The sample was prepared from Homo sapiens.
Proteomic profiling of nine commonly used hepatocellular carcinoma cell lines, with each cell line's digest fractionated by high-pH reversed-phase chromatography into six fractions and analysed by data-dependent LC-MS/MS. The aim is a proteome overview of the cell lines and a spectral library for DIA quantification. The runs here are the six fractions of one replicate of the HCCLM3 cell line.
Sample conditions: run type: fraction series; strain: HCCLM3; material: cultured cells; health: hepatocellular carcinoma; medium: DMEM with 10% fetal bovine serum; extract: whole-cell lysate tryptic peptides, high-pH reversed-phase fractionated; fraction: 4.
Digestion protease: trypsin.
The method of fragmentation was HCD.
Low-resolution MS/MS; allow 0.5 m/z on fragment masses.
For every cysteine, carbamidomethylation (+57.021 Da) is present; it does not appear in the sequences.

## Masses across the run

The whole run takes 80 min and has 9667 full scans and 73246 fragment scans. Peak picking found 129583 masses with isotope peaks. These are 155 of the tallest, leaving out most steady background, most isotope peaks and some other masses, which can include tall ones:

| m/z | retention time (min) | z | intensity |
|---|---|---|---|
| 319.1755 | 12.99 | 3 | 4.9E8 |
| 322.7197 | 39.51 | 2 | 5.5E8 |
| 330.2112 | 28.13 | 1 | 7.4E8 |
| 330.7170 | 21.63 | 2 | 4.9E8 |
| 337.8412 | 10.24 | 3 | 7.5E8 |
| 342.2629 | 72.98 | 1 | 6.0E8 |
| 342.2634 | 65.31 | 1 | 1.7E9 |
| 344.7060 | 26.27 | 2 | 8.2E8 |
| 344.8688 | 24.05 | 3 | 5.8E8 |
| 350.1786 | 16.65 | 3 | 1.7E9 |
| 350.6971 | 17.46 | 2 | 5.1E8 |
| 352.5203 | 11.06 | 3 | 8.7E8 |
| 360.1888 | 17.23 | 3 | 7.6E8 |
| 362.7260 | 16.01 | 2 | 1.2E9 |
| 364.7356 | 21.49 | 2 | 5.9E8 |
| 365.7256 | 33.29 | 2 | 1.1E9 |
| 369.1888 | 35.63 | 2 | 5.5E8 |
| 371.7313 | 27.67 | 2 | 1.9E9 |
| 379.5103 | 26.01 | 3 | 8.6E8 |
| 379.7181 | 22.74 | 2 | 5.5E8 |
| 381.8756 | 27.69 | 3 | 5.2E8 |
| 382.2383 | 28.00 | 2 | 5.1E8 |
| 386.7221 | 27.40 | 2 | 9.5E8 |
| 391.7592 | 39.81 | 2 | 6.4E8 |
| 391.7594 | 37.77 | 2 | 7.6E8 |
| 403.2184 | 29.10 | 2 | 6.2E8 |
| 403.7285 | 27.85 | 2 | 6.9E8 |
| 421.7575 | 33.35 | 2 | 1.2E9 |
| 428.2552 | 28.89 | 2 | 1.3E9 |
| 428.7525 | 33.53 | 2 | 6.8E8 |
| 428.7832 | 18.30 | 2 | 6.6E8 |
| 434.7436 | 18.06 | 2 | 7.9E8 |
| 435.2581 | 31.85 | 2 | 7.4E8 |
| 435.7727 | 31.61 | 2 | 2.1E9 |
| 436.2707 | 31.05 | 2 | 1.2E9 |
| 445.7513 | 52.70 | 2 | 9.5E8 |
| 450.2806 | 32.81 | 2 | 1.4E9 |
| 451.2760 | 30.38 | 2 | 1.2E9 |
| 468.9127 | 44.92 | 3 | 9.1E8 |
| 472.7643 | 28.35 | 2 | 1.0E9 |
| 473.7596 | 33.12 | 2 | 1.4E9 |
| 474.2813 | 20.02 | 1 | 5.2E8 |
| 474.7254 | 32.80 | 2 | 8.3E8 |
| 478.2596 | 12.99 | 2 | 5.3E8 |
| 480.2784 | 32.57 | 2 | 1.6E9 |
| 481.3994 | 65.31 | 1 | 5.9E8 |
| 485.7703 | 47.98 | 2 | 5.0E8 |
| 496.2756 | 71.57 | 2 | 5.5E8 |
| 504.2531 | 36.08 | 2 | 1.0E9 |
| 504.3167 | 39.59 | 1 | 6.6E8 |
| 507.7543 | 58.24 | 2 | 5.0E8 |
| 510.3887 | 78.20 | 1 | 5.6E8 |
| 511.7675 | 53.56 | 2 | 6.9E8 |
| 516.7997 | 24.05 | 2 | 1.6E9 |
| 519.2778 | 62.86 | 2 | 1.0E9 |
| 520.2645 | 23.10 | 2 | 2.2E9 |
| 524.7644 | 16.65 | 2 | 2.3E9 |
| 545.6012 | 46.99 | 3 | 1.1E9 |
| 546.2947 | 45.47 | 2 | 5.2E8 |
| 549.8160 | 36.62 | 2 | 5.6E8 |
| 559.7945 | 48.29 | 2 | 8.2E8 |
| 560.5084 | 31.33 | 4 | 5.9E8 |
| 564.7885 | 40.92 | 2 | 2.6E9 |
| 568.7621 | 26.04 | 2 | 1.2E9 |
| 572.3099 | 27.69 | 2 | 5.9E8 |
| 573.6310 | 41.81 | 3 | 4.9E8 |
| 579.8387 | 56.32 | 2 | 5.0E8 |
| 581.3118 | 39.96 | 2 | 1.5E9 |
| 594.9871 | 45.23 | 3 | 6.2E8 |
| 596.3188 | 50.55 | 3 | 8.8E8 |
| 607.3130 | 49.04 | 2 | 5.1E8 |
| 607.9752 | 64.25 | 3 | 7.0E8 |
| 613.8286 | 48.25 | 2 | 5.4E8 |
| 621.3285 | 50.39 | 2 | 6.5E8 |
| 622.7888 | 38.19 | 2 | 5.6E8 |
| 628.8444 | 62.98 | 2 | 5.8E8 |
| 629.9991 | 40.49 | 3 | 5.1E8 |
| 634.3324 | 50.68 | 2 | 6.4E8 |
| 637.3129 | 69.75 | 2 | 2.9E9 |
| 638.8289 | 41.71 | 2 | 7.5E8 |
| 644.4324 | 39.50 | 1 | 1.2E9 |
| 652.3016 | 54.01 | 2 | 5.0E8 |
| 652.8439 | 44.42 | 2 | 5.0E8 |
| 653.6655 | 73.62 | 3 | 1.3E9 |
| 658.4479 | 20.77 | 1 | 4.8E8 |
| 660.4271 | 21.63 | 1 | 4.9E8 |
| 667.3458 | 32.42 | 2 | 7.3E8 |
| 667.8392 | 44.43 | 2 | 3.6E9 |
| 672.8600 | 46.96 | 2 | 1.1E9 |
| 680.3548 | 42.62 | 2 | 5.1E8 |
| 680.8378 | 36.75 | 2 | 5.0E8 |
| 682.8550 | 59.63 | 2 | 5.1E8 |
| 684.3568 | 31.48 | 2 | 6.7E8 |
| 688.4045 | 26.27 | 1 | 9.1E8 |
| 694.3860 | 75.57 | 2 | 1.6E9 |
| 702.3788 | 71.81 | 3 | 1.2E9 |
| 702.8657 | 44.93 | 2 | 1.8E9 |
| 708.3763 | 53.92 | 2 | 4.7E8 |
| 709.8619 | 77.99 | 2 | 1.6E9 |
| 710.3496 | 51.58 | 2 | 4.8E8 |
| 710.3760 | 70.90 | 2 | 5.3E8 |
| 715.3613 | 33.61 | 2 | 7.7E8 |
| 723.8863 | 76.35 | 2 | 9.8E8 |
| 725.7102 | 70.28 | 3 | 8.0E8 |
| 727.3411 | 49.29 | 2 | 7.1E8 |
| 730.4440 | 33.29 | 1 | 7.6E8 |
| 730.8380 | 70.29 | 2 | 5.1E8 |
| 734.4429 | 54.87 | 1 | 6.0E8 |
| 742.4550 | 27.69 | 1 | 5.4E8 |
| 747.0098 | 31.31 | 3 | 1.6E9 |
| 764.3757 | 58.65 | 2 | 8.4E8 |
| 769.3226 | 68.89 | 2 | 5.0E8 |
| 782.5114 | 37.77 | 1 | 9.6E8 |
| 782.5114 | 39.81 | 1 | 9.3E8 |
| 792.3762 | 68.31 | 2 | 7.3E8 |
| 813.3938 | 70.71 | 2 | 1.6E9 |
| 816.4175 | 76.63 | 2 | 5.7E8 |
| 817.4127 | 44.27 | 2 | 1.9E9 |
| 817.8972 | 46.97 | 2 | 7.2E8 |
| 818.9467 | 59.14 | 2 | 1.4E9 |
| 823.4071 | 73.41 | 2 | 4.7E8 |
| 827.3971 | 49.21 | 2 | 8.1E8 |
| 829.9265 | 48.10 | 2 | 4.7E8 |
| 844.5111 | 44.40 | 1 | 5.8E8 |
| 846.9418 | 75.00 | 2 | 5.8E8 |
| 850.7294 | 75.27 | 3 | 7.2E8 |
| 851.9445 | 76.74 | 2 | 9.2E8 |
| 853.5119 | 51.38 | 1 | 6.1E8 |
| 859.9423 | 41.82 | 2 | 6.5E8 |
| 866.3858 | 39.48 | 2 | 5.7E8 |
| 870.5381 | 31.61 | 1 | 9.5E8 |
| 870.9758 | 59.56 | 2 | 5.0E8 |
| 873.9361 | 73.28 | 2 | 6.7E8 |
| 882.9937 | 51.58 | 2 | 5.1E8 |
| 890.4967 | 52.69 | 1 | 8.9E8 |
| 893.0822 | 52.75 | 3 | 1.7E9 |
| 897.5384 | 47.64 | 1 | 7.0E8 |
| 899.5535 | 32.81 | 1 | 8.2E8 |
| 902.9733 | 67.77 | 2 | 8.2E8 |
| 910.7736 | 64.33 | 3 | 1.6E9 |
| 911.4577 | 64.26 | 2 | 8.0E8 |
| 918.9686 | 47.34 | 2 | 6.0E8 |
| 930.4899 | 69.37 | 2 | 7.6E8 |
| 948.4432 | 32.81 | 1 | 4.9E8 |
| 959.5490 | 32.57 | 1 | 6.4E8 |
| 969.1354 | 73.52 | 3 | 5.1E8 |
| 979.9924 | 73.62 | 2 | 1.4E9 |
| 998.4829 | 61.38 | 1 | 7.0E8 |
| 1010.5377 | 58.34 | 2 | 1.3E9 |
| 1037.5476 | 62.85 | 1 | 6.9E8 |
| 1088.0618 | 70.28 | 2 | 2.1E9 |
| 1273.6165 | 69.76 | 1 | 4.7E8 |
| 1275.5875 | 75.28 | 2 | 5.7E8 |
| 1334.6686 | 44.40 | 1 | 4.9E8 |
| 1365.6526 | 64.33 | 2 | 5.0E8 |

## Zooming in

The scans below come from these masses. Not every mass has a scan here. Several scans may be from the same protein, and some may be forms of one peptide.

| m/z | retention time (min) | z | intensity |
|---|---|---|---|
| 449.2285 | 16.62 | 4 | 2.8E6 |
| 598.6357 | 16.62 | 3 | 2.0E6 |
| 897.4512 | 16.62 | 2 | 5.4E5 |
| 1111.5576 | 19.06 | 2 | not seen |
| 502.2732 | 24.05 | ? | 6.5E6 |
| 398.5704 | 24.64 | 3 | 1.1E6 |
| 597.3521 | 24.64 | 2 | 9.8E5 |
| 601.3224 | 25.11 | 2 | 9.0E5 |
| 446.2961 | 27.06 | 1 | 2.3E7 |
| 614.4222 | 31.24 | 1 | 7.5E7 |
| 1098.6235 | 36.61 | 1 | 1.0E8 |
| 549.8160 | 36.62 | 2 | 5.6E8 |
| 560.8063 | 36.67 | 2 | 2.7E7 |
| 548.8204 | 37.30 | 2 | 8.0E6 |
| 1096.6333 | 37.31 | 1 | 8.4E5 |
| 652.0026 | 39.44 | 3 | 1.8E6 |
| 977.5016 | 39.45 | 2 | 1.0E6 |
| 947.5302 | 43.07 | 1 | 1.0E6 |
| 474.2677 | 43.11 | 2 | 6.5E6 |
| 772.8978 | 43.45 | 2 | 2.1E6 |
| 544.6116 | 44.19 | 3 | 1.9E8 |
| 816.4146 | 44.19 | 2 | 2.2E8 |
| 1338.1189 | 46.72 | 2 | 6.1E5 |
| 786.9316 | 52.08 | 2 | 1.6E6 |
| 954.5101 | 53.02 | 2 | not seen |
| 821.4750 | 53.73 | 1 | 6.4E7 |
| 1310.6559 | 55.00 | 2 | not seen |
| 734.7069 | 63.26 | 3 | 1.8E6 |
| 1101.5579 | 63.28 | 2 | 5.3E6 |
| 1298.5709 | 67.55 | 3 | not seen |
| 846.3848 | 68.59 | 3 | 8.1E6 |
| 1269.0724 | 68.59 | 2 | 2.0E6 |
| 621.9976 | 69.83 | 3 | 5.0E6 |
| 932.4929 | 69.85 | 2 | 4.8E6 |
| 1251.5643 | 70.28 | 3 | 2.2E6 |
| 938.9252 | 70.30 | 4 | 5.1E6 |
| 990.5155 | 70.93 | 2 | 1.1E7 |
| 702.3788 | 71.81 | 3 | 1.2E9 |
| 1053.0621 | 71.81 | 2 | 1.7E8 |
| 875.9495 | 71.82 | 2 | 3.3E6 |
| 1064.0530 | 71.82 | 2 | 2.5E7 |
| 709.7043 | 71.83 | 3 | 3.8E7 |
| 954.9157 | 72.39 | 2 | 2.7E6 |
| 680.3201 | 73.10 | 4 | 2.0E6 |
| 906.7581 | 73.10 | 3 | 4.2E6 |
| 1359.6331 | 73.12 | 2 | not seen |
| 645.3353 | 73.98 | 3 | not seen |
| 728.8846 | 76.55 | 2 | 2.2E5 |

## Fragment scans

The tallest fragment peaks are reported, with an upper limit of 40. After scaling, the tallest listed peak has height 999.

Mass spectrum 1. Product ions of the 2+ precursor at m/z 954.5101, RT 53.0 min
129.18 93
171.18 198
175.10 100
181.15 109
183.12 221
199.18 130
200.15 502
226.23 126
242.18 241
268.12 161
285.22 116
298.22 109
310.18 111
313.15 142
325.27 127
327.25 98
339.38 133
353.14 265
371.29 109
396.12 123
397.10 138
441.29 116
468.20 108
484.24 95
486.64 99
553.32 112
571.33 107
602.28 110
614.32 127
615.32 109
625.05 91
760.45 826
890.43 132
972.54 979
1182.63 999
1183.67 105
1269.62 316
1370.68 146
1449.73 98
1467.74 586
Labelled peaks:
175.10,y_1 +R
602.28,y_5
760.45,y_7 +SA
972.54,y_9 +PD
1182.63,y_11 +PI
1269.62,y_12 +S
1370.68,y_13 +T
1467.74,y_14 +P
200.15,b_2 +AQ
313.15,b_3 +L
441.29,b_5 +GA
1449.73,y_14-18
183.12,b_2-17
353.14,b_4-17
285.22,a_3
1183.67,y_11 isotope
Candidates, best first: {"AQLGAPTSPIPDSAIVNTR": "very high, 99%"}
From: tRNA endonuclease ANKZF1 (ANKZF1, Q9H8Y5)

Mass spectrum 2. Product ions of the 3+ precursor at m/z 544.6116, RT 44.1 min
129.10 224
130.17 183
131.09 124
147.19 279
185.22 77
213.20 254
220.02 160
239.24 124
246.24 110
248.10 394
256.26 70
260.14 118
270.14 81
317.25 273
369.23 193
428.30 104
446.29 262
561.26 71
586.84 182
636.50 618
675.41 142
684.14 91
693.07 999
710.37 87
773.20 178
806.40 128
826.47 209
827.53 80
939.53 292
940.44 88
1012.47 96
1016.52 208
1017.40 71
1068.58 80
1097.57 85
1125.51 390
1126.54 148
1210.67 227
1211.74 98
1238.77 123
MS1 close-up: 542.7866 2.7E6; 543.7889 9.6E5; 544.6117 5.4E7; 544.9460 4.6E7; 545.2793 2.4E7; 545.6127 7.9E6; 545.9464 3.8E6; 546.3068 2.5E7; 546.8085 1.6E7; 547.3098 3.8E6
Labelled peaks:
147.19,y_1 +K
260.14,y_2 +L
317.25,y_3 +G
446.29,y_4 +E
561.26,y_5 +D
675.41,y_6 +N
806.40,y_7 +M
1016.52,y_9 +PL
586.84,y_10^2 +R
636.50,y_11^2 +V
693.07,y_12^2 +L
773.20,y_13^2 +C
248.10,b_2 +SC
826.47,b_7
129.10,y_1-18
428.30,y_4-18
684.14,y_12-18^2
939.53,b_8-18
220.02,a_2
827.53,b_7 isotope
940.44,b_8-18 isotope
1017.40,y_9 isotope
Candidates, best first: {"SCLVRPLMNDEGLK": "very high, 99%"}
From: Aldehyde dehydrogenase, dimeric NADP-preferring (ALDH3A1, P30838)

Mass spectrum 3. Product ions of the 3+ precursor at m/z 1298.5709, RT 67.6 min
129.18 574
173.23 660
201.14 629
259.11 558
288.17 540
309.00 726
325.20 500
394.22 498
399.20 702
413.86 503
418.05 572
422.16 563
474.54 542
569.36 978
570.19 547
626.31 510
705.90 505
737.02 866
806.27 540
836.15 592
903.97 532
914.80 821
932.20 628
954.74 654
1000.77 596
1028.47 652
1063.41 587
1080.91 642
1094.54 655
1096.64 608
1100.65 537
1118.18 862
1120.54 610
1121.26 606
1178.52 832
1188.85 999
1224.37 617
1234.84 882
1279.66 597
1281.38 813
Labelled peaks:
569.36,y_9^2
201.14,a_2
Candidates, best first: {"DLEPWDAGELTANEELEALENDVSNGWDPNDMFR at M+2": "very low, 25%", "AEFGGGTRGFSCEEDFIYENVESELRFFTSQER": "very low, 10%", "other": "moderate, 65%"}
From: Ataxin-2 (ATXN2, Q99700), if the peptide is right

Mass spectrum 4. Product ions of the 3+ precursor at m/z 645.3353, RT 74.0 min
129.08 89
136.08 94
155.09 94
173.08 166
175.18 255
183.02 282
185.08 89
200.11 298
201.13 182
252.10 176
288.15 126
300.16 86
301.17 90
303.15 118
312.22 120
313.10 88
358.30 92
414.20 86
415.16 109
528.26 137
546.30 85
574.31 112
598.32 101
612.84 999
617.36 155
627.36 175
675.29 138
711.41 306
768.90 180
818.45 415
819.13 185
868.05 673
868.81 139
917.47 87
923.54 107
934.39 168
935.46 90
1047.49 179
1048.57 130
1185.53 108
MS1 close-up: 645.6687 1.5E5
Labelled peaks:
175.18,y_1 +R
303.15,y_2 +Q
252.10,y_4^2 +AE
574.31,y_5 +A
675.29,y_6 +T
711.41,y_12^2
768.90,y_13^2 +D
818.45,y_14^2 +V
868.05,y_15^2 +V
200.11,b_2 +AQ
414.20,y_3-18
415.16,y_3-17
183.02,b_2-17
598.32,y_10^2 or a_6
Candidates, best first: {"AQVVDLLQQELTAAEQR and a sodium ion in place of a proton (+21.982 Da), position not fixed by the fragments": "high, 90%"}
From: Golgin subfamily B member 1 (GOLGB1, Q14789)

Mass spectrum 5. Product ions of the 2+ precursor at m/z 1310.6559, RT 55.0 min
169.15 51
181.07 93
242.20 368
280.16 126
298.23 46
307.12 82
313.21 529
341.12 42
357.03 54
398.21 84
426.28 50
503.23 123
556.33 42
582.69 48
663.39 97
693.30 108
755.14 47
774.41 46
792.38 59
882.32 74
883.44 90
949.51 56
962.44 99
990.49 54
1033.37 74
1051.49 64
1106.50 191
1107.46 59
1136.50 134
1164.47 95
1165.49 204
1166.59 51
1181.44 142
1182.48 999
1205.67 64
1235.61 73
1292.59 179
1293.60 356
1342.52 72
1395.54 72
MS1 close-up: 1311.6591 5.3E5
Labelled peaks:
307.12,y_2 +CK
503.23,y_4 +PV
663.39,y_5 +C
792.38,y_6 +E
962.44,y_8 +GL
1106.50,y_10 +GS
1205.67,y_11 +V
1342.52,y_12 +H
949.51,y_17^2
242.20,b_2 +IQ
313.21,b_3 +A
426.28,b_4 +L
774.41,y_6-18
398.21,a_4
1107.46,y_10 isotope
Candidates, best first: {"IQALPTVPVTEEHVGSGLECPVCK": "very high, 99%"}
From: E3 ubiquitin-protein ligase RNF126 (RNF126, Q9BV68)

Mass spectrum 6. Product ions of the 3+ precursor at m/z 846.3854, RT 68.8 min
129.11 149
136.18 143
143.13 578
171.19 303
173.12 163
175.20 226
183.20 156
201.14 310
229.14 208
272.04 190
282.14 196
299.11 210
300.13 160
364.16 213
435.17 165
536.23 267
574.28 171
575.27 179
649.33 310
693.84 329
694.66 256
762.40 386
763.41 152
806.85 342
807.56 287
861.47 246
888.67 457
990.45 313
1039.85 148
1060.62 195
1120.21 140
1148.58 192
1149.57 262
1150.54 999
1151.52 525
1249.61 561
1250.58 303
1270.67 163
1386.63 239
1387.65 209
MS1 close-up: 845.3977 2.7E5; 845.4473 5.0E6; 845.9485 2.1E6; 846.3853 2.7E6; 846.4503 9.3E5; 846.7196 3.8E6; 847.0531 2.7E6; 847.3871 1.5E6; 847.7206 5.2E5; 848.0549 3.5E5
Labelled peaks:
175.20,y_1 +R
435.17,y_3 +ME
536.23,y_4 +T
649.33,y_5 +L
762.40,y_6 +L
861.47,y_7 +V
990.45,y_8 +E
1150.54,y_9 +C
1249.61,y_10 +V
1386.63,y_11 +H
693.84,y_11^2
806.85,y_13^2 +PE
1039.85,y_17^2
1120.21,y_18^2 +C
171.19,b_2 +AV
299.11,b_3 +Q
282.14,b_3-17
143.13,a_2
888.67,y_14^2 or b_15^2
136.18,immonium Y
763.41,y_6 isotope
1151.52,y_9 isotope
1250.58,y_10 isotope
Candidates, best first: {"AVQCTSDYPEHVCEVLLTMER": "very high, 99%"}
From: Spliceosome associated factor 3, U4/U6 recycling protein (SART3, Q15020)

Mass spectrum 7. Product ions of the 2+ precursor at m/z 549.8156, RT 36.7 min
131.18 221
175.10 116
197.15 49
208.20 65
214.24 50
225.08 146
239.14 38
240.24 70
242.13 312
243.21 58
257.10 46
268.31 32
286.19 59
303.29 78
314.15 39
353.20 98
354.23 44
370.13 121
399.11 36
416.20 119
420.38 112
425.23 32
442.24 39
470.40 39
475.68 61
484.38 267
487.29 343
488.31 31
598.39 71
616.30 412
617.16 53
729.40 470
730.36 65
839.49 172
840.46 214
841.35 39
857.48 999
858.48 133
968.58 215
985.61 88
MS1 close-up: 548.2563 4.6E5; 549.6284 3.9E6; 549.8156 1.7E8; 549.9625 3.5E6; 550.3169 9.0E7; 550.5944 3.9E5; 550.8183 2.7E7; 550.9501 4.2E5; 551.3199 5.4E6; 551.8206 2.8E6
Labelled peaks:
175.10,y_1 +R
303.29,y_2 +Q
416.20,y_3 +L
487.29,y_4 +A
616.30,y_5 +E
729.40,y_6 +L
857.48,y_7 +Q
985.61,y_8 +Q
242.13,b_2 +IQ
370.13,b_3 +Q
286.19,y_2-17
470.40,y_4-17
598.39,y_5-18
839.49,y_7-18
840.46,y_7-17
420.38,y_7-18^2
968.58,y_8-17
484.38,y_8-18^2
225.08,b_2-17
353.20,b_3-17
214.24,a_2
488.31,y_4 isotope
617.16,y_5 isotope
730.36,y_6 isotope
841.35,y_7-17 isotope
858.48,y_7 isotope
Candidates, best first: {"IQQLEALQR": "very high, 99%"}
From: Aldehyde dehydrogenase, dimeric NADP-preferring (ALDH3A1, P30838)

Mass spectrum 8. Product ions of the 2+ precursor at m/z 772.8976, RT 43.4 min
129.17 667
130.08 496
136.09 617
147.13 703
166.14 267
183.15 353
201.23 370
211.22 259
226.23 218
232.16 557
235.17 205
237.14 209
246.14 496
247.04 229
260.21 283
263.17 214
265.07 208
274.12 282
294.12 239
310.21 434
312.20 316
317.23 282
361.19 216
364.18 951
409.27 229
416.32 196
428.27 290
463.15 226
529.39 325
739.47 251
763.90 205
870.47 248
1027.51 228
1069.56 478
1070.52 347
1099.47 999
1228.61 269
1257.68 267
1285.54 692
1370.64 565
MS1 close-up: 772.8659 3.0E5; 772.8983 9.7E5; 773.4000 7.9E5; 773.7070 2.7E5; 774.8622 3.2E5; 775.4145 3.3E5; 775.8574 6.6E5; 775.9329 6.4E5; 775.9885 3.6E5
Relative to scan 2, this peptide measures about 87.03 Da lighter. The peaks in common include that scan's y_1, y_2 and y_3. Shifted by that mass: scan 2's b_7 to 739.47 (b_6 here).
Labelled peaks:
147.13,y_1 +K
260.21,y_2 +L
317.23,y_3 +G
274.12,b_2 +CL
529.39,b_4 +VR
739.47,b_6 +PL
870.47,b_7 +M
1099.47,b_9 +ND
1228.61,b_10 +E
1285.54,b_11 +G
129.17,y_1-18
428.27,y_4-18
246.14,a_2
1257.68,a_11
763.90,p-18^2
Candidates, best first: {"CLVRPLMNDEGLK": "very high, 99%"}
From: Aldehyde dehydrogenase, dimeric NADP-preferring (ALDH3A1, P30838)

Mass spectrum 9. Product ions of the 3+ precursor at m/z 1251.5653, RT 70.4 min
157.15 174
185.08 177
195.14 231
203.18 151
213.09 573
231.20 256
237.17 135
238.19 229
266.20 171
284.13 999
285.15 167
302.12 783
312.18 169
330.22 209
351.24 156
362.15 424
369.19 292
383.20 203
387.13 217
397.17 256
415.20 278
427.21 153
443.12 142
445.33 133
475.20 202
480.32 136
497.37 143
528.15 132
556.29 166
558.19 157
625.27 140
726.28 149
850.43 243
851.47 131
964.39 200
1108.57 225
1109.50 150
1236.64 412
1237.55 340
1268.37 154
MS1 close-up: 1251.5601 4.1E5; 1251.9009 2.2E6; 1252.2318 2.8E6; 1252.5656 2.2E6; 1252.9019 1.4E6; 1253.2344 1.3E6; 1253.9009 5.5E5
Labelled peaks:
383.20,y_3 +HVK
497.37,y_4 +N
625.27,y_5 +Q
850.43,y_8 +PGA
964.39,y_10 +GG
1108.57,y_12 +GS
1236.64,y_14 +GA
1268.37,y_29^2
231.20,b_2 +ET
302.12,b_3 +A
415.20,b_4 +I
480.32,y_4-17
213.09,b_2-18
284.13,b_3-18
397.17,b_4-18
528.15,b_5-18
203.18,a_2
445.33,b_8^2 or y_9-18^2
851.47,y_8 isotope
1109.50,y_12 isotope
1237.55,y_14 isotope
Candidates, best first: {"ETAIMDDLTEVLCSGAGGVHSGGSGDGAGSGGPGAQNHVK": "high, 90%"}
From: MOB kinase activator 2 (MOB2, Q70IA6)

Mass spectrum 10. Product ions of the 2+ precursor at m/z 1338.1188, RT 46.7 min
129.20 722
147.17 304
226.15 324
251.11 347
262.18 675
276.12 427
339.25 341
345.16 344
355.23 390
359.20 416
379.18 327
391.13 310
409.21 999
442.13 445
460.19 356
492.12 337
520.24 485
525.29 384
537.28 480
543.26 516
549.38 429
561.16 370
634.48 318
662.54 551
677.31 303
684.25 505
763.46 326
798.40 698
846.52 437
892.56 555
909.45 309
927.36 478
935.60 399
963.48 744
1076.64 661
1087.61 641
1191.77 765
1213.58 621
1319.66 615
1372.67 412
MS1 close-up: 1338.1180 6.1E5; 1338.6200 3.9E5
Labelled peaks:
147.17,y_1 +K
262.18,y_2 +D
409.21,y_3 +F
537.28,y_4 +Q
684.25,y_5 +F
798.40,y_6 +N
927.36,y_7 +E
1213.58,y_10 +SAQ
129.20,y_1-18
Candidates, best first: {"AKPTCTTYNSPQLSAQENFQFDK": "high, 90%"}
From: MTOR-associated protein MEAK7 (MEAK7, Q6P9B6)

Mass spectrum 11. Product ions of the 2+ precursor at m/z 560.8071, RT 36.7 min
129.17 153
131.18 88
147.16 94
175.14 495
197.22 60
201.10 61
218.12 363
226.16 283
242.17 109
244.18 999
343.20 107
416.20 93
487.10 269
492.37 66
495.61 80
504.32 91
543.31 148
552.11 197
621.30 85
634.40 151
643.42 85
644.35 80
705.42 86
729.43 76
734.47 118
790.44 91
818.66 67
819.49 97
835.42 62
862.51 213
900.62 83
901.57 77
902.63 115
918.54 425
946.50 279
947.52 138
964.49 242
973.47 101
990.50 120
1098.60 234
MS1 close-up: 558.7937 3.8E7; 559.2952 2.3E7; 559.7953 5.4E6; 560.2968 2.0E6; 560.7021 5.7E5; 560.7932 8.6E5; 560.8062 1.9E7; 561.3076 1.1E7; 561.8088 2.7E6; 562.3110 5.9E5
Compared with scan 7, the neutral mass is about 21.98 Da heavier. The peaks in common include that scan's b_2, y_1 and y_3.
Labelled peaks:
175.14,y_1 +R
416.20,y_3 +LQ
244.18,y_4^2 +A
504.32,y_8^2
242.17,b_2 +IQ
634.40,b_5 +QLE[Cation:Na]
705.42,b_6 +A
946.50,b_8 +LQ
621.30,y_5-17
734.47,y_6-17
862.51,y_7-17
990.50,y_8-17
790.44,a_7
918.54,a_8
552.11,p-18^2
947.52,b_8 isotope
Candidates, best first: {"IQQLEALQR and a sodium ion in place of a proton (+21.982 Da), position not fixed by the fragments": "high, 90%"}
From: Aldehyde dehydrogenase, dimeric NADP-preferring (ALDH3A1, P30838)

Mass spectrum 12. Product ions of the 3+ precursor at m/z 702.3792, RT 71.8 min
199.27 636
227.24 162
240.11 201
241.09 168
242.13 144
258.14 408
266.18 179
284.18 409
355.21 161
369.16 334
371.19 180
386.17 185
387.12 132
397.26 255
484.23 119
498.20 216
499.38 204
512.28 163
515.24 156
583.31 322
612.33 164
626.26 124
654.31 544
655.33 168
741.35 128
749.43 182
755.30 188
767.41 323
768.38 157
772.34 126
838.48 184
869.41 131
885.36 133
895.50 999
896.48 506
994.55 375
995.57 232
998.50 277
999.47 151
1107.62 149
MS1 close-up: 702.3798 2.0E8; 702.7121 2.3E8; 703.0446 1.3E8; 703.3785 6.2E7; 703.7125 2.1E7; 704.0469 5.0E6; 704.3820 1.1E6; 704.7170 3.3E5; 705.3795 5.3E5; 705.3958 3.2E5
Labelled peaks:
284.18,y_2 +HK
397.26,y_3 +L
512.28,y_4 +D
583.31,y_5 +A
654.31,y_6 +A
767.41,y_7 +L
838.48,y_8 +A
895.50,y_9 +G
994.55,y_10 +V
1107.62,y_11 +L
227.24,b_2 +LI
355.21,b_3 +Q
484.23,b_4 +E
612.33,b_5 +Q
741.35,b_6 +E
869.41,b_7 +Q
998.50,b_8 +E
266.18,y_2-18
749.43,y_7-18
199.27,a_2 or y_3^2
655.33,y_6 isotope
768.38,y_7 isotope
896.48,y_9 isotope
995.57,y_10 isotope
999.47,b_8 isotope
Candidates, best first: {"LIQEQEQELVGALAADLHK": "very high, 99%"}
From: Aldehyde dehydrogenase, dimeric NADP-preferring (ALDH3A1, P30838)

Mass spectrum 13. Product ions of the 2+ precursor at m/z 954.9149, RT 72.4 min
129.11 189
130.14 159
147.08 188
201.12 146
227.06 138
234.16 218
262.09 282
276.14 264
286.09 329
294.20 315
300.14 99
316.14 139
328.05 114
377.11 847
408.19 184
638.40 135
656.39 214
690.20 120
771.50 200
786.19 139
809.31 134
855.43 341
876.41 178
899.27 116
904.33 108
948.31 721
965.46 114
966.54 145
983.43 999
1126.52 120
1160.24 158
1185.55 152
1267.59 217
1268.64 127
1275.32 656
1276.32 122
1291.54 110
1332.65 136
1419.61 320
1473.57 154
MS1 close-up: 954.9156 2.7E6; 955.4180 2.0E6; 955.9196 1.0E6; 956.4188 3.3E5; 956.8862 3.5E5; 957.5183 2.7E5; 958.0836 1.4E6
Labelled peaks:
147.08,y_1 +K
294.20,y_2 +F
408.19,y_3 +N
771.50,y_6 +D[Cation:Na]LL
983.43,y_8 +PD
1185.55,y_10 +SD
1332.65,y_11 +F
1419.61,y_12 +S
904.33,y_15^2 +CDI
262.09,b_2 +TC
377.11,b_3 +D
1275.32,b_11
129.11,y_1-18
276.14,y_2-18
965.46,y_8-18
234.16,a_2
1473.57,a_13
1276.32,b_11 isotope
Candidates, best first: {"TCDISFSDPDDLLNFK and a sodium ion in place of a proton (+21.982 Da), position not fixed by the fragments": "high, 90%"}
From: NEDD8-conjugating enzyme Ubc12 (UBE2M, P61081)

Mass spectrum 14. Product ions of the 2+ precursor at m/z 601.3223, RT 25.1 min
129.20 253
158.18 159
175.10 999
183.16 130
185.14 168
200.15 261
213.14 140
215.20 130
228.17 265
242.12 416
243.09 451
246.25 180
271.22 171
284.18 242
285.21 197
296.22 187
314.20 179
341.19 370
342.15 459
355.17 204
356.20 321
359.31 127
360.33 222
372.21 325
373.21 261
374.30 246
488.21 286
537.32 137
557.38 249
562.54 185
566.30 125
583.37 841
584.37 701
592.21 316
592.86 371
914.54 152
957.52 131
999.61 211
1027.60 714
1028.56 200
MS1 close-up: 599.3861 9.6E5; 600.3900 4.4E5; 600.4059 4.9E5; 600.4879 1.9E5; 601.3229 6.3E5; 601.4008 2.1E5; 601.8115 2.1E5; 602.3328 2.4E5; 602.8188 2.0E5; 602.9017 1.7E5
Labelled peaks:
175.10,y_1 +R
246.25,y_2 +A
285.21,b_2 +RQ
356.20,b_3 +A
1027.60,b_9
158.18,y_1-17
228.17,y_2-18
566.30,b_5-18
129.20,a_1
999.61,a_9
592.21,p-18^2
Candidates, best first: {"RQADIESRAR": "low, 50%", "QRSKQAGSSPR": "very low, 15%", "other": "very low, 35%"}
From: KAT8 regulatory NSL complex subunit 1 (KANSL1, Q7Z3B3), if the peptide is right

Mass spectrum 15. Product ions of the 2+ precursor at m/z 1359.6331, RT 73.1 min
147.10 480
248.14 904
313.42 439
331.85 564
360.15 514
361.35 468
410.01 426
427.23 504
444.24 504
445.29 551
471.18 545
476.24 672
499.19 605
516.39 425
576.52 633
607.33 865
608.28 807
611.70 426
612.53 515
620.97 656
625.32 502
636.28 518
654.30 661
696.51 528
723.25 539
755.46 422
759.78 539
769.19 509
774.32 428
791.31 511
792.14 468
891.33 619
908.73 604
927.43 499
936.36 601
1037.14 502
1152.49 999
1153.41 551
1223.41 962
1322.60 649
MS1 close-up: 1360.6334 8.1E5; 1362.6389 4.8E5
Labelled peaks:
147.10,y_1 +K
248.14,y_2 +T
476.24,y_4 +DI
607.33,y_5 +M
936.36,y_8 +SEL
516.39,b_4
499.19,b_4-17
636.28,b_5-17
723.25,b_6-17
1152.49,b_10-17
1223.41,b_11-17
1153.41,b_10-17 isotope
Candidates, best first: {"QYSHHSSVQDAVSQLDSELMDITK": "high, 90%"}
From: Nuclear pore complex protein Nup155 (NUP155, O75694)

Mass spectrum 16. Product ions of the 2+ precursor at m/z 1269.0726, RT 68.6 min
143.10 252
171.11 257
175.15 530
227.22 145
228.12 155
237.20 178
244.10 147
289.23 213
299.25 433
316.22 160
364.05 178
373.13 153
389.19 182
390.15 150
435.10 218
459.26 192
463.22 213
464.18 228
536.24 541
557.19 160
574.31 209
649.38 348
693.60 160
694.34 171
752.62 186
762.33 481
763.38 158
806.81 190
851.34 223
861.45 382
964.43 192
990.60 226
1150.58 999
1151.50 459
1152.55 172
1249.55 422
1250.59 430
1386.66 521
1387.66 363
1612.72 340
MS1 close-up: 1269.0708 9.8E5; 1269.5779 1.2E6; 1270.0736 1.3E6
Same neutral mass as scan 6, at another charge and at about the same time. Recurring here: scan 6's y_4, y_5, y_7, y_8, y_9, y_10, y_11 and y_13^2.
Labelled peaks:
175.15,y_1 +R
435.10,y_3 +ME
536.24,y_4 +T
649.38,y_5 +L
861.45,y_7 +VL
990.60,y_8 +E
1150.58,y_9 +C
1249.55,y_10 +V
1386.66,y_11 +H
1612.72,y_13 +PE
806.81,y_13^2
171.11,b_2 +AV
299.25,b_3 +Q
459.26,b_4 +C
762.33,b_7 +TSD
143.10,a_2
694.34,b_12^2 or y_11^2
763.38,b_7 isotope
Candidates, best first: {"AVQCTSDYPEHVCEVLLTMER": "very high, 99%"}
From: Spliceosome associated factor 3, U4/U6 recycling protein (SART3, Q15020)

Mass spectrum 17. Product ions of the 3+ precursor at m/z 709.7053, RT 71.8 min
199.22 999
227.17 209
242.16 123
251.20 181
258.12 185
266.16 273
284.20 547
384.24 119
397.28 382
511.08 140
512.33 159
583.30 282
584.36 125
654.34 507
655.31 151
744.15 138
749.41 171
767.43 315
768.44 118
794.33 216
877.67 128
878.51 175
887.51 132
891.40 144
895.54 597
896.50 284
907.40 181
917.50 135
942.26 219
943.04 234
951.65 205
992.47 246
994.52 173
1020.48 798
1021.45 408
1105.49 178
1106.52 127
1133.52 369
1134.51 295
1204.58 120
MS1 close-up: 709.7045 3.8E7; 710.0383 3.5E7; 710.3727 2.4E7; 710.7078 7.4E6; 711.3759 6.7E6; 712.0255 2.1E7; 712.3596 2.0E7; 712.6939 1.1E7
Compared with scan 12, this peptide measures about 21.98 Da heavier. Shared peaks include scan 12's y_2, y_3, y_4, y_5, y_6, y_7, y_9 and y_10. Moved by the same mass: that scan's b_8 to 1020.48.
Labelled peaks:
284.20,y_2 +HK
397.28,y_3 +L
512.33,y_4 +D
583.30,y_5 +A
654.34,y_6 +A
767.43,y_7 +L
384.24,y_7^2
895.54,y_9 +GA
994.52,y_10 +V
227.17,b_2 +LI
1020.48,b_8
1133.52,b_9 +L
266.16,y_2-18
199.22,a_2
992.47,a_8
749.41,y_7-18 or y_14-18^2
655.31,y_6 isotope
768.44,y_7 isotope
896.50,y_9 isotope
1021.45,b_8 isotope
1134.51,b_9 isotope
Candidates, best first: {"LIQEQEQELVGALAADLHK and a sodium ion in place of a proton (+21.982 Da), position not fixed by the fragments": "high, 90%"}
From: Aldehyde dehydrogenase, dimeric NADP-preferring (ALDH3A1, P30838)

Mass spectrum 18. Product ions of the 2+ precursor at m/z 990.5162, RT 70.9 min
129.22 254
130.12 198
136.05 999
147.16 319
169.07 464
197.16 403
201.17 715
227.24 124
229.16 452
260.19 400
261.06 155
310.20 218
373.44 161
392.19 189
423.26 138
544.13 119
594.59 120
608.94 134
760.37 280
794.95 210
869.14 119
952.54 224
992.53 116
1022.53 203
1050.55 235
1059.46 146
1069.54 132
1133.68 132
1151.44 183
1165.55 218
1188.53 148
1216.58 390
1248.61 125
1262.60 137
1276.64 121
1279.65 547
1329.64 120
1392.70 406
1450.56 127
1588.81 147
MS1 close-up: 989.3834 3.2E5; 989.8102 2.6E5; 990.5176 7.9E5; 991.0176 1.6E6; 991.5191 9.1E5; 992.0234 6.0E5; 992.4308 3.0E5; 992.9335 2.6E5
Labelled peaks:
147.16,y_1 +K
260.19,y_2 +L
373.44,y_3 +L
952.54,y_8
1165.55,y_11 +GGV
1279.65,y_12 +N
1392.70,y_13 +I
1588.81,y_15 +PV
794.95,y_15^2
229.16,b_2 +DL
392.19,b_3 +Y
1276.64,b_12
1262.60,y_12-17
201.17,a_2
1248.61,a_12
136.05,immonium Y
Candidates, best first: {"DLYPVINGGVPETTELLK, carrying a sodium ion in place of a proton (+21.982 Da) at an undetermined site": "high, 90%"}
From: Aldehyde dehydrogenase, dimeric NADP-preferring (ALDH3A1, P30838)

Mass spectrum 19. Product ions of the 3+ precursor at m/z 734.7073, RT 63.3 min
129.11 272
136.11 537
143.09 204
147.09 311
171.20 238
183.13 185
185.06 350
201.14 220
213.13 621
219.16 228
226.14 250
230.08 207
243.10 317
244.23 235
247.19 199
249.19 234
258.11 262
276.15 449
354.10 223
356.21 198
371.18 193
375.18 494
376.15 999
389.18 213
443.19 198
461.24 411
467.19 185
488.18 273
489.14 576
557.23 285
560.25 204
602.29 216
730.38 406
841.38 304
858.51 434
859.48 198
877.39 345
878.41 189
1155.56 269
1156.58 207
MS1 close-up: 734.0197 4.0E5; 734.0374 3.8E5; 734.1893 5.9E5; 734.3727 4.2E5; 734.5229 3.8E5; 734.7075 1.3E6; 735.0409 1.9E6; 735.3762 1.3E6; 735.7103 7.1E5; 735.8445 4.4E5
Labelled peaks:
147.09,y_1 +K
276.15,y_2 +E
375.18,y_3 +V
488.18,y_4 +I
730.38,y_6 +NQ
858.51,y_7 +Q
1155.56,y_10 +PSI
171.20,b_2 +VA
129.11,y_1-18
258.11,y_2-18
841.38,y_7-17
143.09,a_2
136.11,immonium Y
859.48,y_7 isotope
1156.58,y_10 isotope
Candidates, best first: {"VAPDYILCDPSIQNQIVEK": "high, 90%"}
From: Aldehyde dehydrogenase, dimeric NADP-preferring (ALDH3A1, P30838)

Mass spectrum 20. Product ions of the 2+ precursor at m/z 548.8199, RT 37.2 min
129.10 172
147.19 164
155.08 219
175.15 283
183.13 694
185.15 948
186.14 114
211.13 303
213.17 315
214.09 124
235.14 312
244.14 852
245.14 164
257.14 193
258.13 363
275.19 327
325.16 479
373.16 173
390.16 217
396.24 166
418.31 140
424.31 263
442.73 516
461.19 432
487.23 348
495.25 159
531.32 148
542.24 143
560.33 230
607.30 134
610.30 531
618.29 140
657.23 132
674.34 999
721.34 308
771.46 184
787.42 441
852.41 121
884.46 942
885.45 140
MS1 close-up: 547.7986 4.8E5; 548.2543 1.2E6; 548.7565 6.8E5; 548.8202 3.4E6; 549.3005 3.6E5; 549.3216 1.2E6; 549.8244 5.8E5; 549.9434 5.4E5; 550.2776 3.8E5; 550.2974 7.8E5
Labelled peaks:
147.19,y_1 +K
275.19,y_2 +Q
390.16,y_3 +D
461.19,y_4 +A
560.33,y_5 +V
674.34,y_6 +N
787.42,y_7 +L
884.46,y_8 +P
442.73,y_8^2
213.17,b_2 +IV
129.10,y_1-18
257.14,y_2-18
373.16,y_3-17
542.24,y_5-18
657.23,y_6-17
185.15,a_2
885.45,y_8 isotope
Candidates, best first: {"IVPLNVADQK": "very high, 99%"}
From: Solute carrier family 12 member 2 (SLC12A2, P55011)

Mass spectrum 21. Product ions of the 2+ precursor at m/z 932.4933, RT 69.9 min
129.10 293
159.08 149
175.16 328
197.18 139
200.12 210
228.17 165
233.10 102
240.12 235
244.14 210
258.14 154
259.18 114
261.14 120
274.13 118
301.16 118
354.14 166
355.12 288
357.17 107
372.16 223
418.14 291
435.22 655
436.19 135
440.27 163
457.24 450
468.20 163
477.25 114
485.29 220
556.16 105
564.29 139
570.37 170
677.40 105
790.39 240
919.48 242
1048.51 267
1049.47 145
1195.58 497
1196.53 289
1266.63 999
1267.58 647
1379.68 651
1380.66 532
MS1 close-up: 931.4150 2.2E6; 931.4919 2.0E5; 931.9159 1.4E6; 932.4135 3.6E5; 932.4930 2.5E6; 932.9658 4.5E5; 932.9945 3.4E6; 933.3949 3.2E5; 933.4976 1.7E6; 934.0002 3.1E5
Labelled peaks:
175.16,y_1 +R
435.22,y_3 +PY
564.29,y_4 +E
677.40,y_5 +I
790.39,y_6 +I
919.48,y_7 +E
1048.51,y_8 +E
1195.58,y_9 +F
1266.63,y_10 +A
1379.68,y_11 +I
258.14,b_2 +KE
372.16,b_3 +N
485.29,b_4 +I
418.14,y_3-17
240.12,b_2-18
354.14,b_3-18
355.12,b_3-17
468.20,b_4-17
457.24,a_4
570.37,a_5
436.19,y_3 isotope
1049.47,y_8 isotope
1196.53,y_9 isotope
1267.58,y_10 isotope
1380.66,y_11 isotope
Candidates, best first: {"KENIIAFEEIIEPYR": "very high, 99%"}
From: Solute carrier family 12 member 2 (SLC12A2, P55011)

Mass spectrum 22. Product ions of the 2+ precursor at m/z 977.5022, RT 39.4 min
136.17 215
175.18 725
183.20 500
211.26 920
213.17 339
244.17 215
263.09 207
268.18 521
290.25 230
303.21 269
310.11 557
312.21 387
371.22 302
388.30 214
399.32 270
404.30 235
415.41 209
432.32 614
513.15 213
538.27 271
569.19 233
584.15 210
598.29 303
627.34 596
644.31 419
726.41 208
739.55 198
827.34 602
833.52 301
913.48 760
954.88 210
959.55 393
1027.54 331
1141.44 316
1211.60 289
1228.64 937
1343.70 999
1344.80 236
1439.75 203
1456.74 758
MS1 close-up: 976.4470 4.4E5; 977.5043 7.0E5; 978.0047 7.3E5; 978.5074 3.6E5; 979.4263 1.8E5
Labelled peaks:
175.18,y_1 +R
303.21,y_3 +AG
404.30,y_4 +T
598.29,y_6 +GH
827.34,y_8 +TQ
1027.54,y_10 +TV
1141.44,y_11 +N
1228.64,y_12 +S
1343.70,y_13 +D
1456.74,y_14 +L
399.32,b_4
1439.75,y_14-17
268.18,b_3-18
371.22,a_4
726.41,y_7 or b_7
1211.60,b_12-17 or y_12-17
1344.80,y_13 isotope
Candidates, best first: {"TSPLVLDSNTVTQGHTAGR": "very high, 99%"}
From: Transmembrane protein 131 (TMEM131, Q92545)

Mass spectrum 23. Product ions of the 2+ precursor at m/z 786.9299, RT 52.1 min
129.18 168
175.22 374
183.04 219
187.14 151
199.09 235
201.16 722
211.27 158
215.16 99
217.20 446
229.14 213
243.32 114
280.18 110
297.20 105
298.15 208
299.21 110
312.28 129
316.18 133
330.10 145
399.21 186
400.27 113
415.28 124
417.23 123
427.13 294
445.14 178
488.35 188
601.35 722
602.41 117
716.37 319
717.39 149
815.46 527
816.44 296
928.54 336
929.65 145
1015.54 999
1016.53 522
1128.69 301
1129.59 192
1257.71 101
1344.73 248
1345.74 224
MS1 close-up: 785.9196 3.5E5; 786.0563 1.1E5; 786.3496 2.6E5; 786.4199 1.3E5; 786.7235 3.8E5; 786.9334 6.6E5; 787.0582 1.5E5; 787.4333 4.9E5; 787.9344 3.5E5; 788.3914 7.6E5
Labelled peaks:
175.22,y_1 +R
417.23,y_3 +NK
488.35,y_4 +A
601.35,y_5 +I
716.37,y_6 +D
815.46,y_7 +V
928.54,y_8 +I
1015.54,y_9 +S
1128.69,y_10 +I
1257.71,y_11 +E
1344.73,y_12 +S
229.14,b_2 +EV
316.18,b_3 +S
445.14,b_4 +E
399.21,y_3-18
298.15,b_3-18
427.13,b_4-18
201.16,a_2
602.41,y_5 isotope
717.39,y_6 isotope
816.44,y_7 isotope
929.65,y_8 isotope
1016.53,y_9 isotope
1129.59,y_10 isotope
1345.74,y_12 isotope
Candidates, best first: {"EVSEISIVDIANKR": "very high, 99%"}
From: Golgin subfamily B member 1 (GOLGB1, Q14789)

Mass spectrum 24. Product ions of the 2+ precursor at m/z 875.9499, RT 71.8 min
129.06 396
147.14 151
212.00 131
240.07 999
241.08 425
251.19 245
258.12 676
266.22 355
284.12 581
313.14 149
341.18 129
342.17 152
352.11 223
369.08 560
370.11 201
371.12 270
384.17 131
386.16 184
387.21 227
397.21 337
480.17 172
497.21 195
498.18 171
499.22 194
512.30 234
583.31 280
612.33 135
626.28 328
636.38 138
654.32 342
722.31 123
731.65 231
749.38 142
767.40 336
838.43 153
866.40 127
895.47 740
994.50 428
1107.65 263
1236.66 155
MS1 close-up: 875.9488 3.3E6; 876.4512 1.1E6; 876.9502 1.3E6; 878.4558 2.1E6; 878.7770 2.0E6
Compared with scan 12, the neutral mass is about 354.23 Da lighter. The two peak together, so the shorter may have broken off the longer in the ion source. The peaks in common include scan 12's y_4, y_5, y_6, y_7, y_8, y_9, y_10 and y_11. Shifted by that mass: scan 12's b_5 to 258.12 (b_2 here), b_6 to 387.21 (b_3 here).
Labelled peaks:
147.14,y_1 +K
284.12,y_2 +H
397.21,y_3 +L
512.30,y_4 +D
583.31,y_5 +A
654.32,y_6 +A
767.40,y_7 +L
838.43,y_8 +A
895.47,y_9 +G
994.50,y_10 +V
1107.65,y_11 +L
1236.66,y_12 +E
258.12,b_2 +EQ
387.21,b_3 +E
129.06,y_1-18
266.22,y_2-18
636.38,y_6-18
749.38,y_7-18
240.07,b_2-18
369.08,b_3-18
497.21,b_4-18
626.28,b_5-18
Candidates, best first: {"EQEQELVGALAADLHK": "very high, 99%"}
From: Aldehyde dehydrogenase, dimeric NADP-preferring (ALDH3A1, P30838)

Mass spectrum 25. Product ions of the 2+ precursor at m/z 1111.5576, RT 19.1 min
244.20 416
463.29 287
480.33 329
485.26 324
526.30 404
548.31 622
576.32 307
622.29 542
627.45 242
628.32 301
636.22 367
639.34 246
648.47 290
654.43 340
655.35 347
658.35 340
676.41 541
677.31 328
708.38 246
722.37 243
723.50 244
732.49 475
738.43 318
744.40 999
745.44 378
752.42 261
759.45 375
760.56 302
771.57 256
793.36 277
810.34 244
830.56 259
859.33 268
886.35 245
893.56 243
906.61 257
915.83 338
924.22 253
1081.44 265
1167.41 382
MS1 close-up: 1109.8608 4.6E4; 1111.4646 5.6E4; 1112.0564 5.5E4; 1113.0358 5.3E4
Labelled peaks:
244.20,y_2 +PK
830.56,y_8
622.29,b_6
576.32,b_11^2
648.47,b_13^2 +GS
723.50,y_15-18^2 or b_15-18^2
732.49,y_15^2 or b_15^2
759.45,y_7 or b_7
Candidates, best first: {"PSRPPSHPSAHGSPAPVSTMPK": "moderate, 80%", "other": "very low, 20%"}
From: Ataxin-2 (ATXN2, Q99700), if the peptide is right

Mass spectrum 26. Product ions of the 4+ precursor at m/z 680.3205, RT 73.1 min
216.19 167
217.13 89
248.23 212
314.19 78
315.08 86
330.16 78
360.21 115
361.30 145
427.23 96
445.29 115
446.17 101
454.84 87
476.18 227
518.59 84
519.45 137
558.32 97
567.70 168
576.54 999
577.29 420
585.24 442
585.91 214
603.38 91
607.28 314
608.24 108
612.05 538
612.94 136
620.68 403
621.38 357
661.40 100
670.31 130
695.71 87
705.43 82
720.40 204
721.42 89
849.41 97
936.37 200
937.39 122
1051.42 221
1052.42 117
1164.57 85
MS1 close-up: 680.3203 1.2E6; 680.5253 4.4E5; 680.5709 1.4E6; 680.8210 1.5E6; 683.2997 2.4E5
The same neutral mass as scan 15, in a different charge state and at about the same time. Shared peaks include scan 15's y_2, y_4, y_5 and y_8.
Labelled peaks:
248.23,y_2 +TK
361.30,y_3 +I
476.18,y_4 +D
607.28,y_5 +M
720.40,y_6 +L
849.41,y_7 +E
936.37,y_8 +S
1051.42,y_9 +D
1164.57,y_10 +L
585.24,b_10^2
620.68,b_11^2 +A
670.31,b_12^2 +V
608.24,y_5 isotope
721.42,y_6 isotope
937.39,y_8 isotope
1052.42,y_9 isotope
Candidates, best first: {"QYSHHSSVQDAVSQLDSELMDITK": "very high, 99%"}
From: Nuclear pore complex protein Nup155 (NUP155, O75694)

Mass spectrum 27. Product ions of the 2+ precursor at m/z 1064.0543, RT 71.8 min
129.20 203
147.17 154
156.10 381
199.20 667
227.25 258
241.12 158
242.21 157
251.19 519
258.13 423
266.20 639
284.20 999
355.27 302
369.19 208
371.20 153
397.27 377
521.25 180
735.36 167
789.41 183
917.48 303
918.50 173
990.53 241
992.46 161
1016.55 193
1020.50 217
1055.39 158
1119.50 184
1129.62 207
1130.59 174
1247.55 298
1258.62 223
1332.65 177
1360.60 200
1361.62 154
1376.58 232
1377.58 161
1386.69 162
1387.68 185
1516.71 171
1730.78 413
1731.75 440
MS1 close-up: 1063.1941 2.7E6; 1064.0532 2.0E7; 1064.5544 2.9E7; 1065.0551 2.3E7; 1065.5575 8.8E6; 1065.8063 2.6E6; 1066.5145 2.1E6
Labelled peaks: nothing assigned
Candidates, best first: none found

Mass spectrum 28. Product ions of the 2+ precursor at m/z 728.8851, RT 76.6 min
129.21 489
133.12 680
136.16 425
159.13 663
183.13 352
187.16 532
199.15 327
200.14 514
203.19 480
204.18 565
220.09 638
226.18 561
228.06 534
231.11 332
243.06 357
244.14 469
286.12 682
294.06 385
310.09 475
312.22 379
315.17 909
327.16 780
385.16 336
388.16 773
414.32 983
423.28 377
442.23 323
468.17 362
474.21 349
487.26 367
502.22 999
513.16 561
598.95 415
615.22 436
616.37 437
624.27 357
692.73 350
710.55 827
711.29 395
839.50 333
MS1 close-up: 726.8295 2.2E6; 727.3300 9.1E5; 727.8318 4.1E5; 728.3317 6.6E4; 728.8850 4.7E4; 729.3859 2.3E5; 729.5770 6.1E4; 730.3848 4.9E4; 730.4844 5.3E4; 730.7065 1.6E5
Labelled peaks:
133.12,y_1 +N
220.09,y_2 +S
187.16,b_2 +DA
315.17,b_3 +Q
414.32,b_4 +V
513.16,b_5 +V
839.50,b_8 +QVV
159.13,a_2
Candidates, best first: {"DAQVVQVVLDGLSN": "very high, 99%"}
From: Importin subunit alpha-3 (KPNA4, O00629)

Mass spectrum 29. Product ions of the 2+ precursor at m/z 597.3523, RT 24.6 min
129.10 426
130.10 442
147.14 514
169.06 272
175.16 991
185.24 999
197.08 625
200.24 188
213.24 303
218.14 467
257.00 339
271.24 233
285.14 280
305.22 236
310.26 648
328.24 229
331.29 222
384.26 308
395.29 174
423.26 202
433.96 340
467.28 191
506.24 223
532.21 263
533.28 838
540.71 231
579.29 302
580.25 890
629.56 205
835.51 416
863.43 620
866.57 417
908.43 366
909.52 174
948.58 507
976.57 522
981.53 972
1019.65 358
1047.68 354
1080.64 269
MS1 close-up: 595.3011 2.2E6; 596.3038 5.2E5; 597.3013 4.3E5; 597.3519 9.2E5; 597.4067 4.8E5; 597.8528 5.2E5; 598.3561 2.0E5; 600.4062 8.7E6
Labelled peaks:
147.14,y_1 +K
218.14,y_2 +A
331.29,y_3 +L
866.57,y_8
433.96,y_8^2
981.53,y_9 +D
1080.64,y_10 +V
540.71,y_10^2
213.24,b_2 +LV
328.24,b_3 +D
863.43,b_8
976.57,b_9 +L
1047.68,b_10 +A
129.10,y_1-18
200.24,y_2-18
384.26,y_4-18
310.26,b_3-18
423.26,b_8-18^2
185.24,a_2
Candidates, best first: {"LVDNRPPALAK": "very high, 99%"}
From: Transmembrane protein 131 (TMEM131, Q92545)

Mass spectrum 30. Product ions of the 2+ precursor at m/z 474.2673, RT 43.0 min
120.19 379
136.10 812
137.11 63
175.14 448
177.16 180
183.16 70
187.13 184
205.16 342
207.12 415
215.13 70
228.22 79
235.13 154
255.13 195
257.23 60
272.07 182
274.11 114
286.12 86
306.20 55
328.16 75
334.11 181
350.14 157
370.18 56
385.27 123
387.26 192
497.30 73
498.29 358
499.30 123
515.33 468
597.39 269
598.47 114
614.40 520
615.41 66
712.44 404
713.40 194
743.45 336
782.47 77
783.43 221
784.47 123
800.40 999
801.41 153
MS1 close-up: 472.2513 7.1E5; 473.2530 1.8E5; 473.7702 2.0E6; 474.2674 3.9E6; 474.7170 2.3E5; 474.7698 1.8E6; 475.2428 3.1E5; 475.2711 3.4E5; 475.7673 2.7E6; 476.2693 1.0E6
Labelled peaks:
175.14,y_1 +R
274.11,y_2 +V
387.26,y_3 +L
515.33,y_4 +Q
614.40,y_5 +V
743.45,y_6 +E
800.40,y_7 +G
205.16,b_2 +FG
334.11,b_3 +E
257.23,y_2-17
370.18,y_3-17
497.30,y_4-18
498.29,y_4-17
597.39,y_5-17
782.47,y_7-18
783.43,y_7-17
187.13,b_2-18
177.16,a_2
306.20,a_3
499.30,y_4-17 isotope
598.47,y_5-17 isotope
615.41,y_5 isotope
784.47,y_7-17 isotope
801.41,y_7 isotope
Candidates, best first: {"FGEVQLVR": "very high, 99%"}
From: Rho-associated protein kinase 2 (ROCK2, O75116) (or a close relative)

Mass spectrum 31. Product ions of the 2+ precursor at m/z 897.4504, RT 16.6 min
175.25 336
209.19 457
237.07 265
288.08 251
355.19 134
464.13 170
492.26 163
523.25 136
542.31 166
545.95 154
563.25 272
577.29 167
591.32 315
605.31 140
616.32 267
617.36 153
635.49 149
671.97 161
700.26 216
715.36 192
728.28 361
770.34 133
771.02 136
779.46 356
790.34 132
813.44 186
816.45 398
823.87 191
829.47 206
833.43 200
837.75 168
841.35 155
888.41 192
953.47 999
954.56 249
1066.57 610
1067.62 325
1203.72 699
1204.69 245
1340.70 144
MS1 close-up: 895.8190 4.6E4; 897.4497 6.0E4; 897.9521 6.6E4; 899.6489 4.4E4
Labelled peaks:
175.25,y_1 +R
616.32,y_6
715.36,y_7 +V
816.45,y_8 +T
953.47,y_9 +H
1066.57,y_10 +L
1203.72,y_11 +H
1340.70,y_12 +H
779.46,y_14^2 +CG
237.07,b_2 +HV
591.32,b_5 +CGH
728.28,b_6 +H
841.35,b_7 +L
542.31,y_5-17
770.34,y_14-18^2
209.19,a_2
563.25,a_5
700.26,a_6
813.44,a_7
888.41,p-18^2
954.56,y_9 isotope
1067.62,y_10 isotope
1204.69,y_11 isotope
Candidates, best first: {"HVCGHHLHTVGGVVER": "very high, 99%"}
From: RELT-like protein 1 (RELL1, Q8IUW5)

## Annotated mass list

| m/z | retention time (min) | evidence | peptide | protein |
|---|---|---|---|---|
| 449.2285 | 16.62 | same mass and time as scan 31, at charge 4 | HVCGHHLHTVGGVVER | RELL1 |
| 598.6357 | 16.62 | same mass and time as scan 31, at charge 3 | HVCGHHLHTVGGVVER | RELL1 |
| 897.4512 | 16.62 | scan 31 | HVCGHHLHTVGGVVER | RELL1 |
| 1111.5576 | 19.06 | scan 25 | PSRPPSHPSAHGSPAPVSTMPK (uncertain) | ATXN2, if the peptide is right |
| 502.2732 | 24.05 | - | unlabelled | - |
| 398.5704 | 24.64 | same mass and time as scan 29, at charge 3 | LVDNRPPALAK | TMEM131 |
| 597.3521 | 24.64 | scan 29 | LVDNRPPALAK | TMEM131 |
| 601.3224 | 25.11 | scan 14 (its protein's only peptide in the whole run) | RQADIESRAR (only a guess) | KANSL1, if the peptide is right (rests on one peptide) |
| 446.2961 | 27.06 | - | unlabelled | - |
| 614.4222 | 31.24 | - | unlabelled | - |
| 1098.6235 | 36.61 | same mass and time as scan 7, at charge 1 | IQQLEALQR | ALDH3A1 |
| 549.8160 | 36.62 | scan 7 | IQQLEALQR | ALDH3A1 |
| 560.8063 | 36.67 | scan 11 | IQQLEALQR with a sodium ion in place of a proton (+21.982 Da) (unlocalised) | ALDH3A1 |
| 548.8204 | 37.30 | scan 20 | IVPLNVADQK | SLC12A2 |
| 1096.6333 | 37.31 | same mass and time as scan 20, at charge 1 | IVPLNVADQK | SLC12A2 |
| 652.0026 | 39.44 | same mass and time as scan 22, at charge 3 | TSPLVLDSNTVTQGHTAGR | TMEM131 |
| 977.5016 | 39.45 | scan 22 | TSPLVLDSNTVTQGHTAGR | TMEM131 |
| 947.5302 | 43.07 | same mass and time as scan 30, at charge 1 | FGEVQLVR | ROCK2 (or a close relative) |
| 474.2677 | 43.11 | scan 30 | FGEVQLVR | ROCK2 (or a close relative) |
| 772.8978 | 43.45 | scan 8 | CLVRPLMNDEGLK | ALDH3A1 |
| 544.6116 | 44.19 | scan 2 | SCLVRPLMNDEGLK | ALDH3A1 |
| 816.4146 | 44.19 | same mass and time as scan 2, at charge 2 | SCLVRPLMNDEGLK | ALDH3A1 |
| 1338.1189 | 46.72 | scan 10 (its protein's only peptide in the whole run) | AKPTCTTYNSPQLSAQENFQFDK | MEAK7 (rests on one peptide) |
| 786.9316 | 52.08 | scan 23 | EVSEISIVDIANKR | GOLGB1 |
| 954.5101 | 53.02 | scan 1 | AQLGAPTSPIPDSAIVNTR | ANKZF1 |
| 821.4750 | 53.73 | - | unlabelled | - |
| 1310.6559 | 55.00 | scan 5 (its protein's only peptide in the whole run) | IQALPTVPVTEEHVGSGLECPVCK | RNF126 (rests on one peptide) |
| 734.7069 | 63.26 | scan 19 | VAPDYILCDPSIQNQIVEK | ALDH3A1 |
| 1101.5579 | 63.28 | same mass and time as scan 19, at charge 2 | VAPDYILCDPSIQNQIVEK | ALDH3A1 |
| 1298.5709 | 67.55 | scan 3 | DLEPWDAGELTANEELEALENDVSNGWDPNDMFR at M+2 (only a guess) | ATXN2, if the peptide is right |
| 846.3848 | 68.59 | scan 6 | AVQCTSDYPEHVCEVLLTMER | SART3 |
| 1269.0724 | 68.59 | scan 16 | AVQCTSDYPEHVCEVLLTMER | SART3 |
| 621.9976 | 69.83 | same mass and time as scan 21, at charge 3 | KENIIAFEEIIEPYR | SLC12A2 |
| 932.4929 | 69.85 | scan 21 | KENIIAFEEIIEPYR | SLC12A2 |
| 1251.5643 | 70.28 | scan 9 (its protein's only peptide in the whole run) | ETAIMDDLTEVLCSGAGGVHSGGSGDGAGSGGPGAQNHVK | MOB2 (rests on one peptide) |
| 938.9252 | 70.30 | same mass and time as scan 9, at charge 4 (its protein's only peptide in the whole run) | ETAIMDDLTEVLCSGAGGVHSGGSGDGAGSGGPGAQNHVK | MOB2 (rests on one peptide) |
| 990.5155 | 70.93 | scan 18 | DLYPVINGGVPETTELLK with a sodium ion in place of a proton (+21.982 Da) (unlocalised) | ALDH3A1 |
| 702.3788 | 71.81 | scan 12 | LIQEQEQELVGALAADLHK | ALDH3A1 |
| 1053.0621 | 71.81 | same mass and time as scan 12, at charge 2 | LIQEQEQELVGALAADLHK | ALDH3A1 |
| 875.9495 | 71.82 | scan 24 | EQEQELVGALAADLHK | ALDH3A1 |
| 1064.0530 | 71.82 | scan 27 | unlabelled | - |
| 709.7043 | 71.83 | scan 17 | LIQEQEQELVGALAADLHK + a sodium ion in place of a proton (+21.982 Da) (site open) | ALDH3A1 |
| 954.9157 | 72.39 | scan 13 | TCDISFSDPDDLLNFK and a sodium ion in place of a proton (+21.982 Da), position not fixed by the fragments | UBE2M |
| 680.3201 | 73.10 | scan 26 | QYSHHSSVQDAVSQLDSELMDITK | NUP155 |
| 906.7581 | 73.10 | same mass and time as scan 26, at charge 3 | QYSHHSSVQDAVSQLDSELMDITK | NUP155 |
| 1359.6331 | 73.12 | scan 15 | QYSHHSSVQDAVSQLDSELMDITK | NUP155 |
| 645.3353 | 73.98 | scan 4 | AQVVDLLQQELTAAEQR and a sodium ion in place of a proton (+21.982 Da), position not fixed by the fragments | GOLGB1 |
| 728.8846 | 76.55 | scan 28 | DAQVVQVVLDGLSN | KPNA4 |

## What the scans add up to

- Scans 2, 7, 8, 11, 12, 17, 18, 19 and 24: 7 peptides of Aldehyde dehydrogenase, dimeric NADP-preferring (ALDH3A1, P30838). These scans cover residues 27-54, 161-178, 245-263 and 427-440 of its 453 residues.
- Scans 4 and 23: 2 peptides of Golgin subfamily B member 1 (GOLGB1, Q14789). These scans cover residues 272-288 and 523-536 of its 3259 residues.
- Scans 20 and 21: 2 peptides of Solute carrier family 12 member 2 (SLC12A2, P55011). These scans cover residues 998-1007 and 1098-1112 of its 1212 residues.
- Scans 22 and 29: 2 peptides of Transmembrane protein 131 (TMEM131, Q92545). These scans cover residues 1260-1278 and 1529-1539 of its 1883 residues.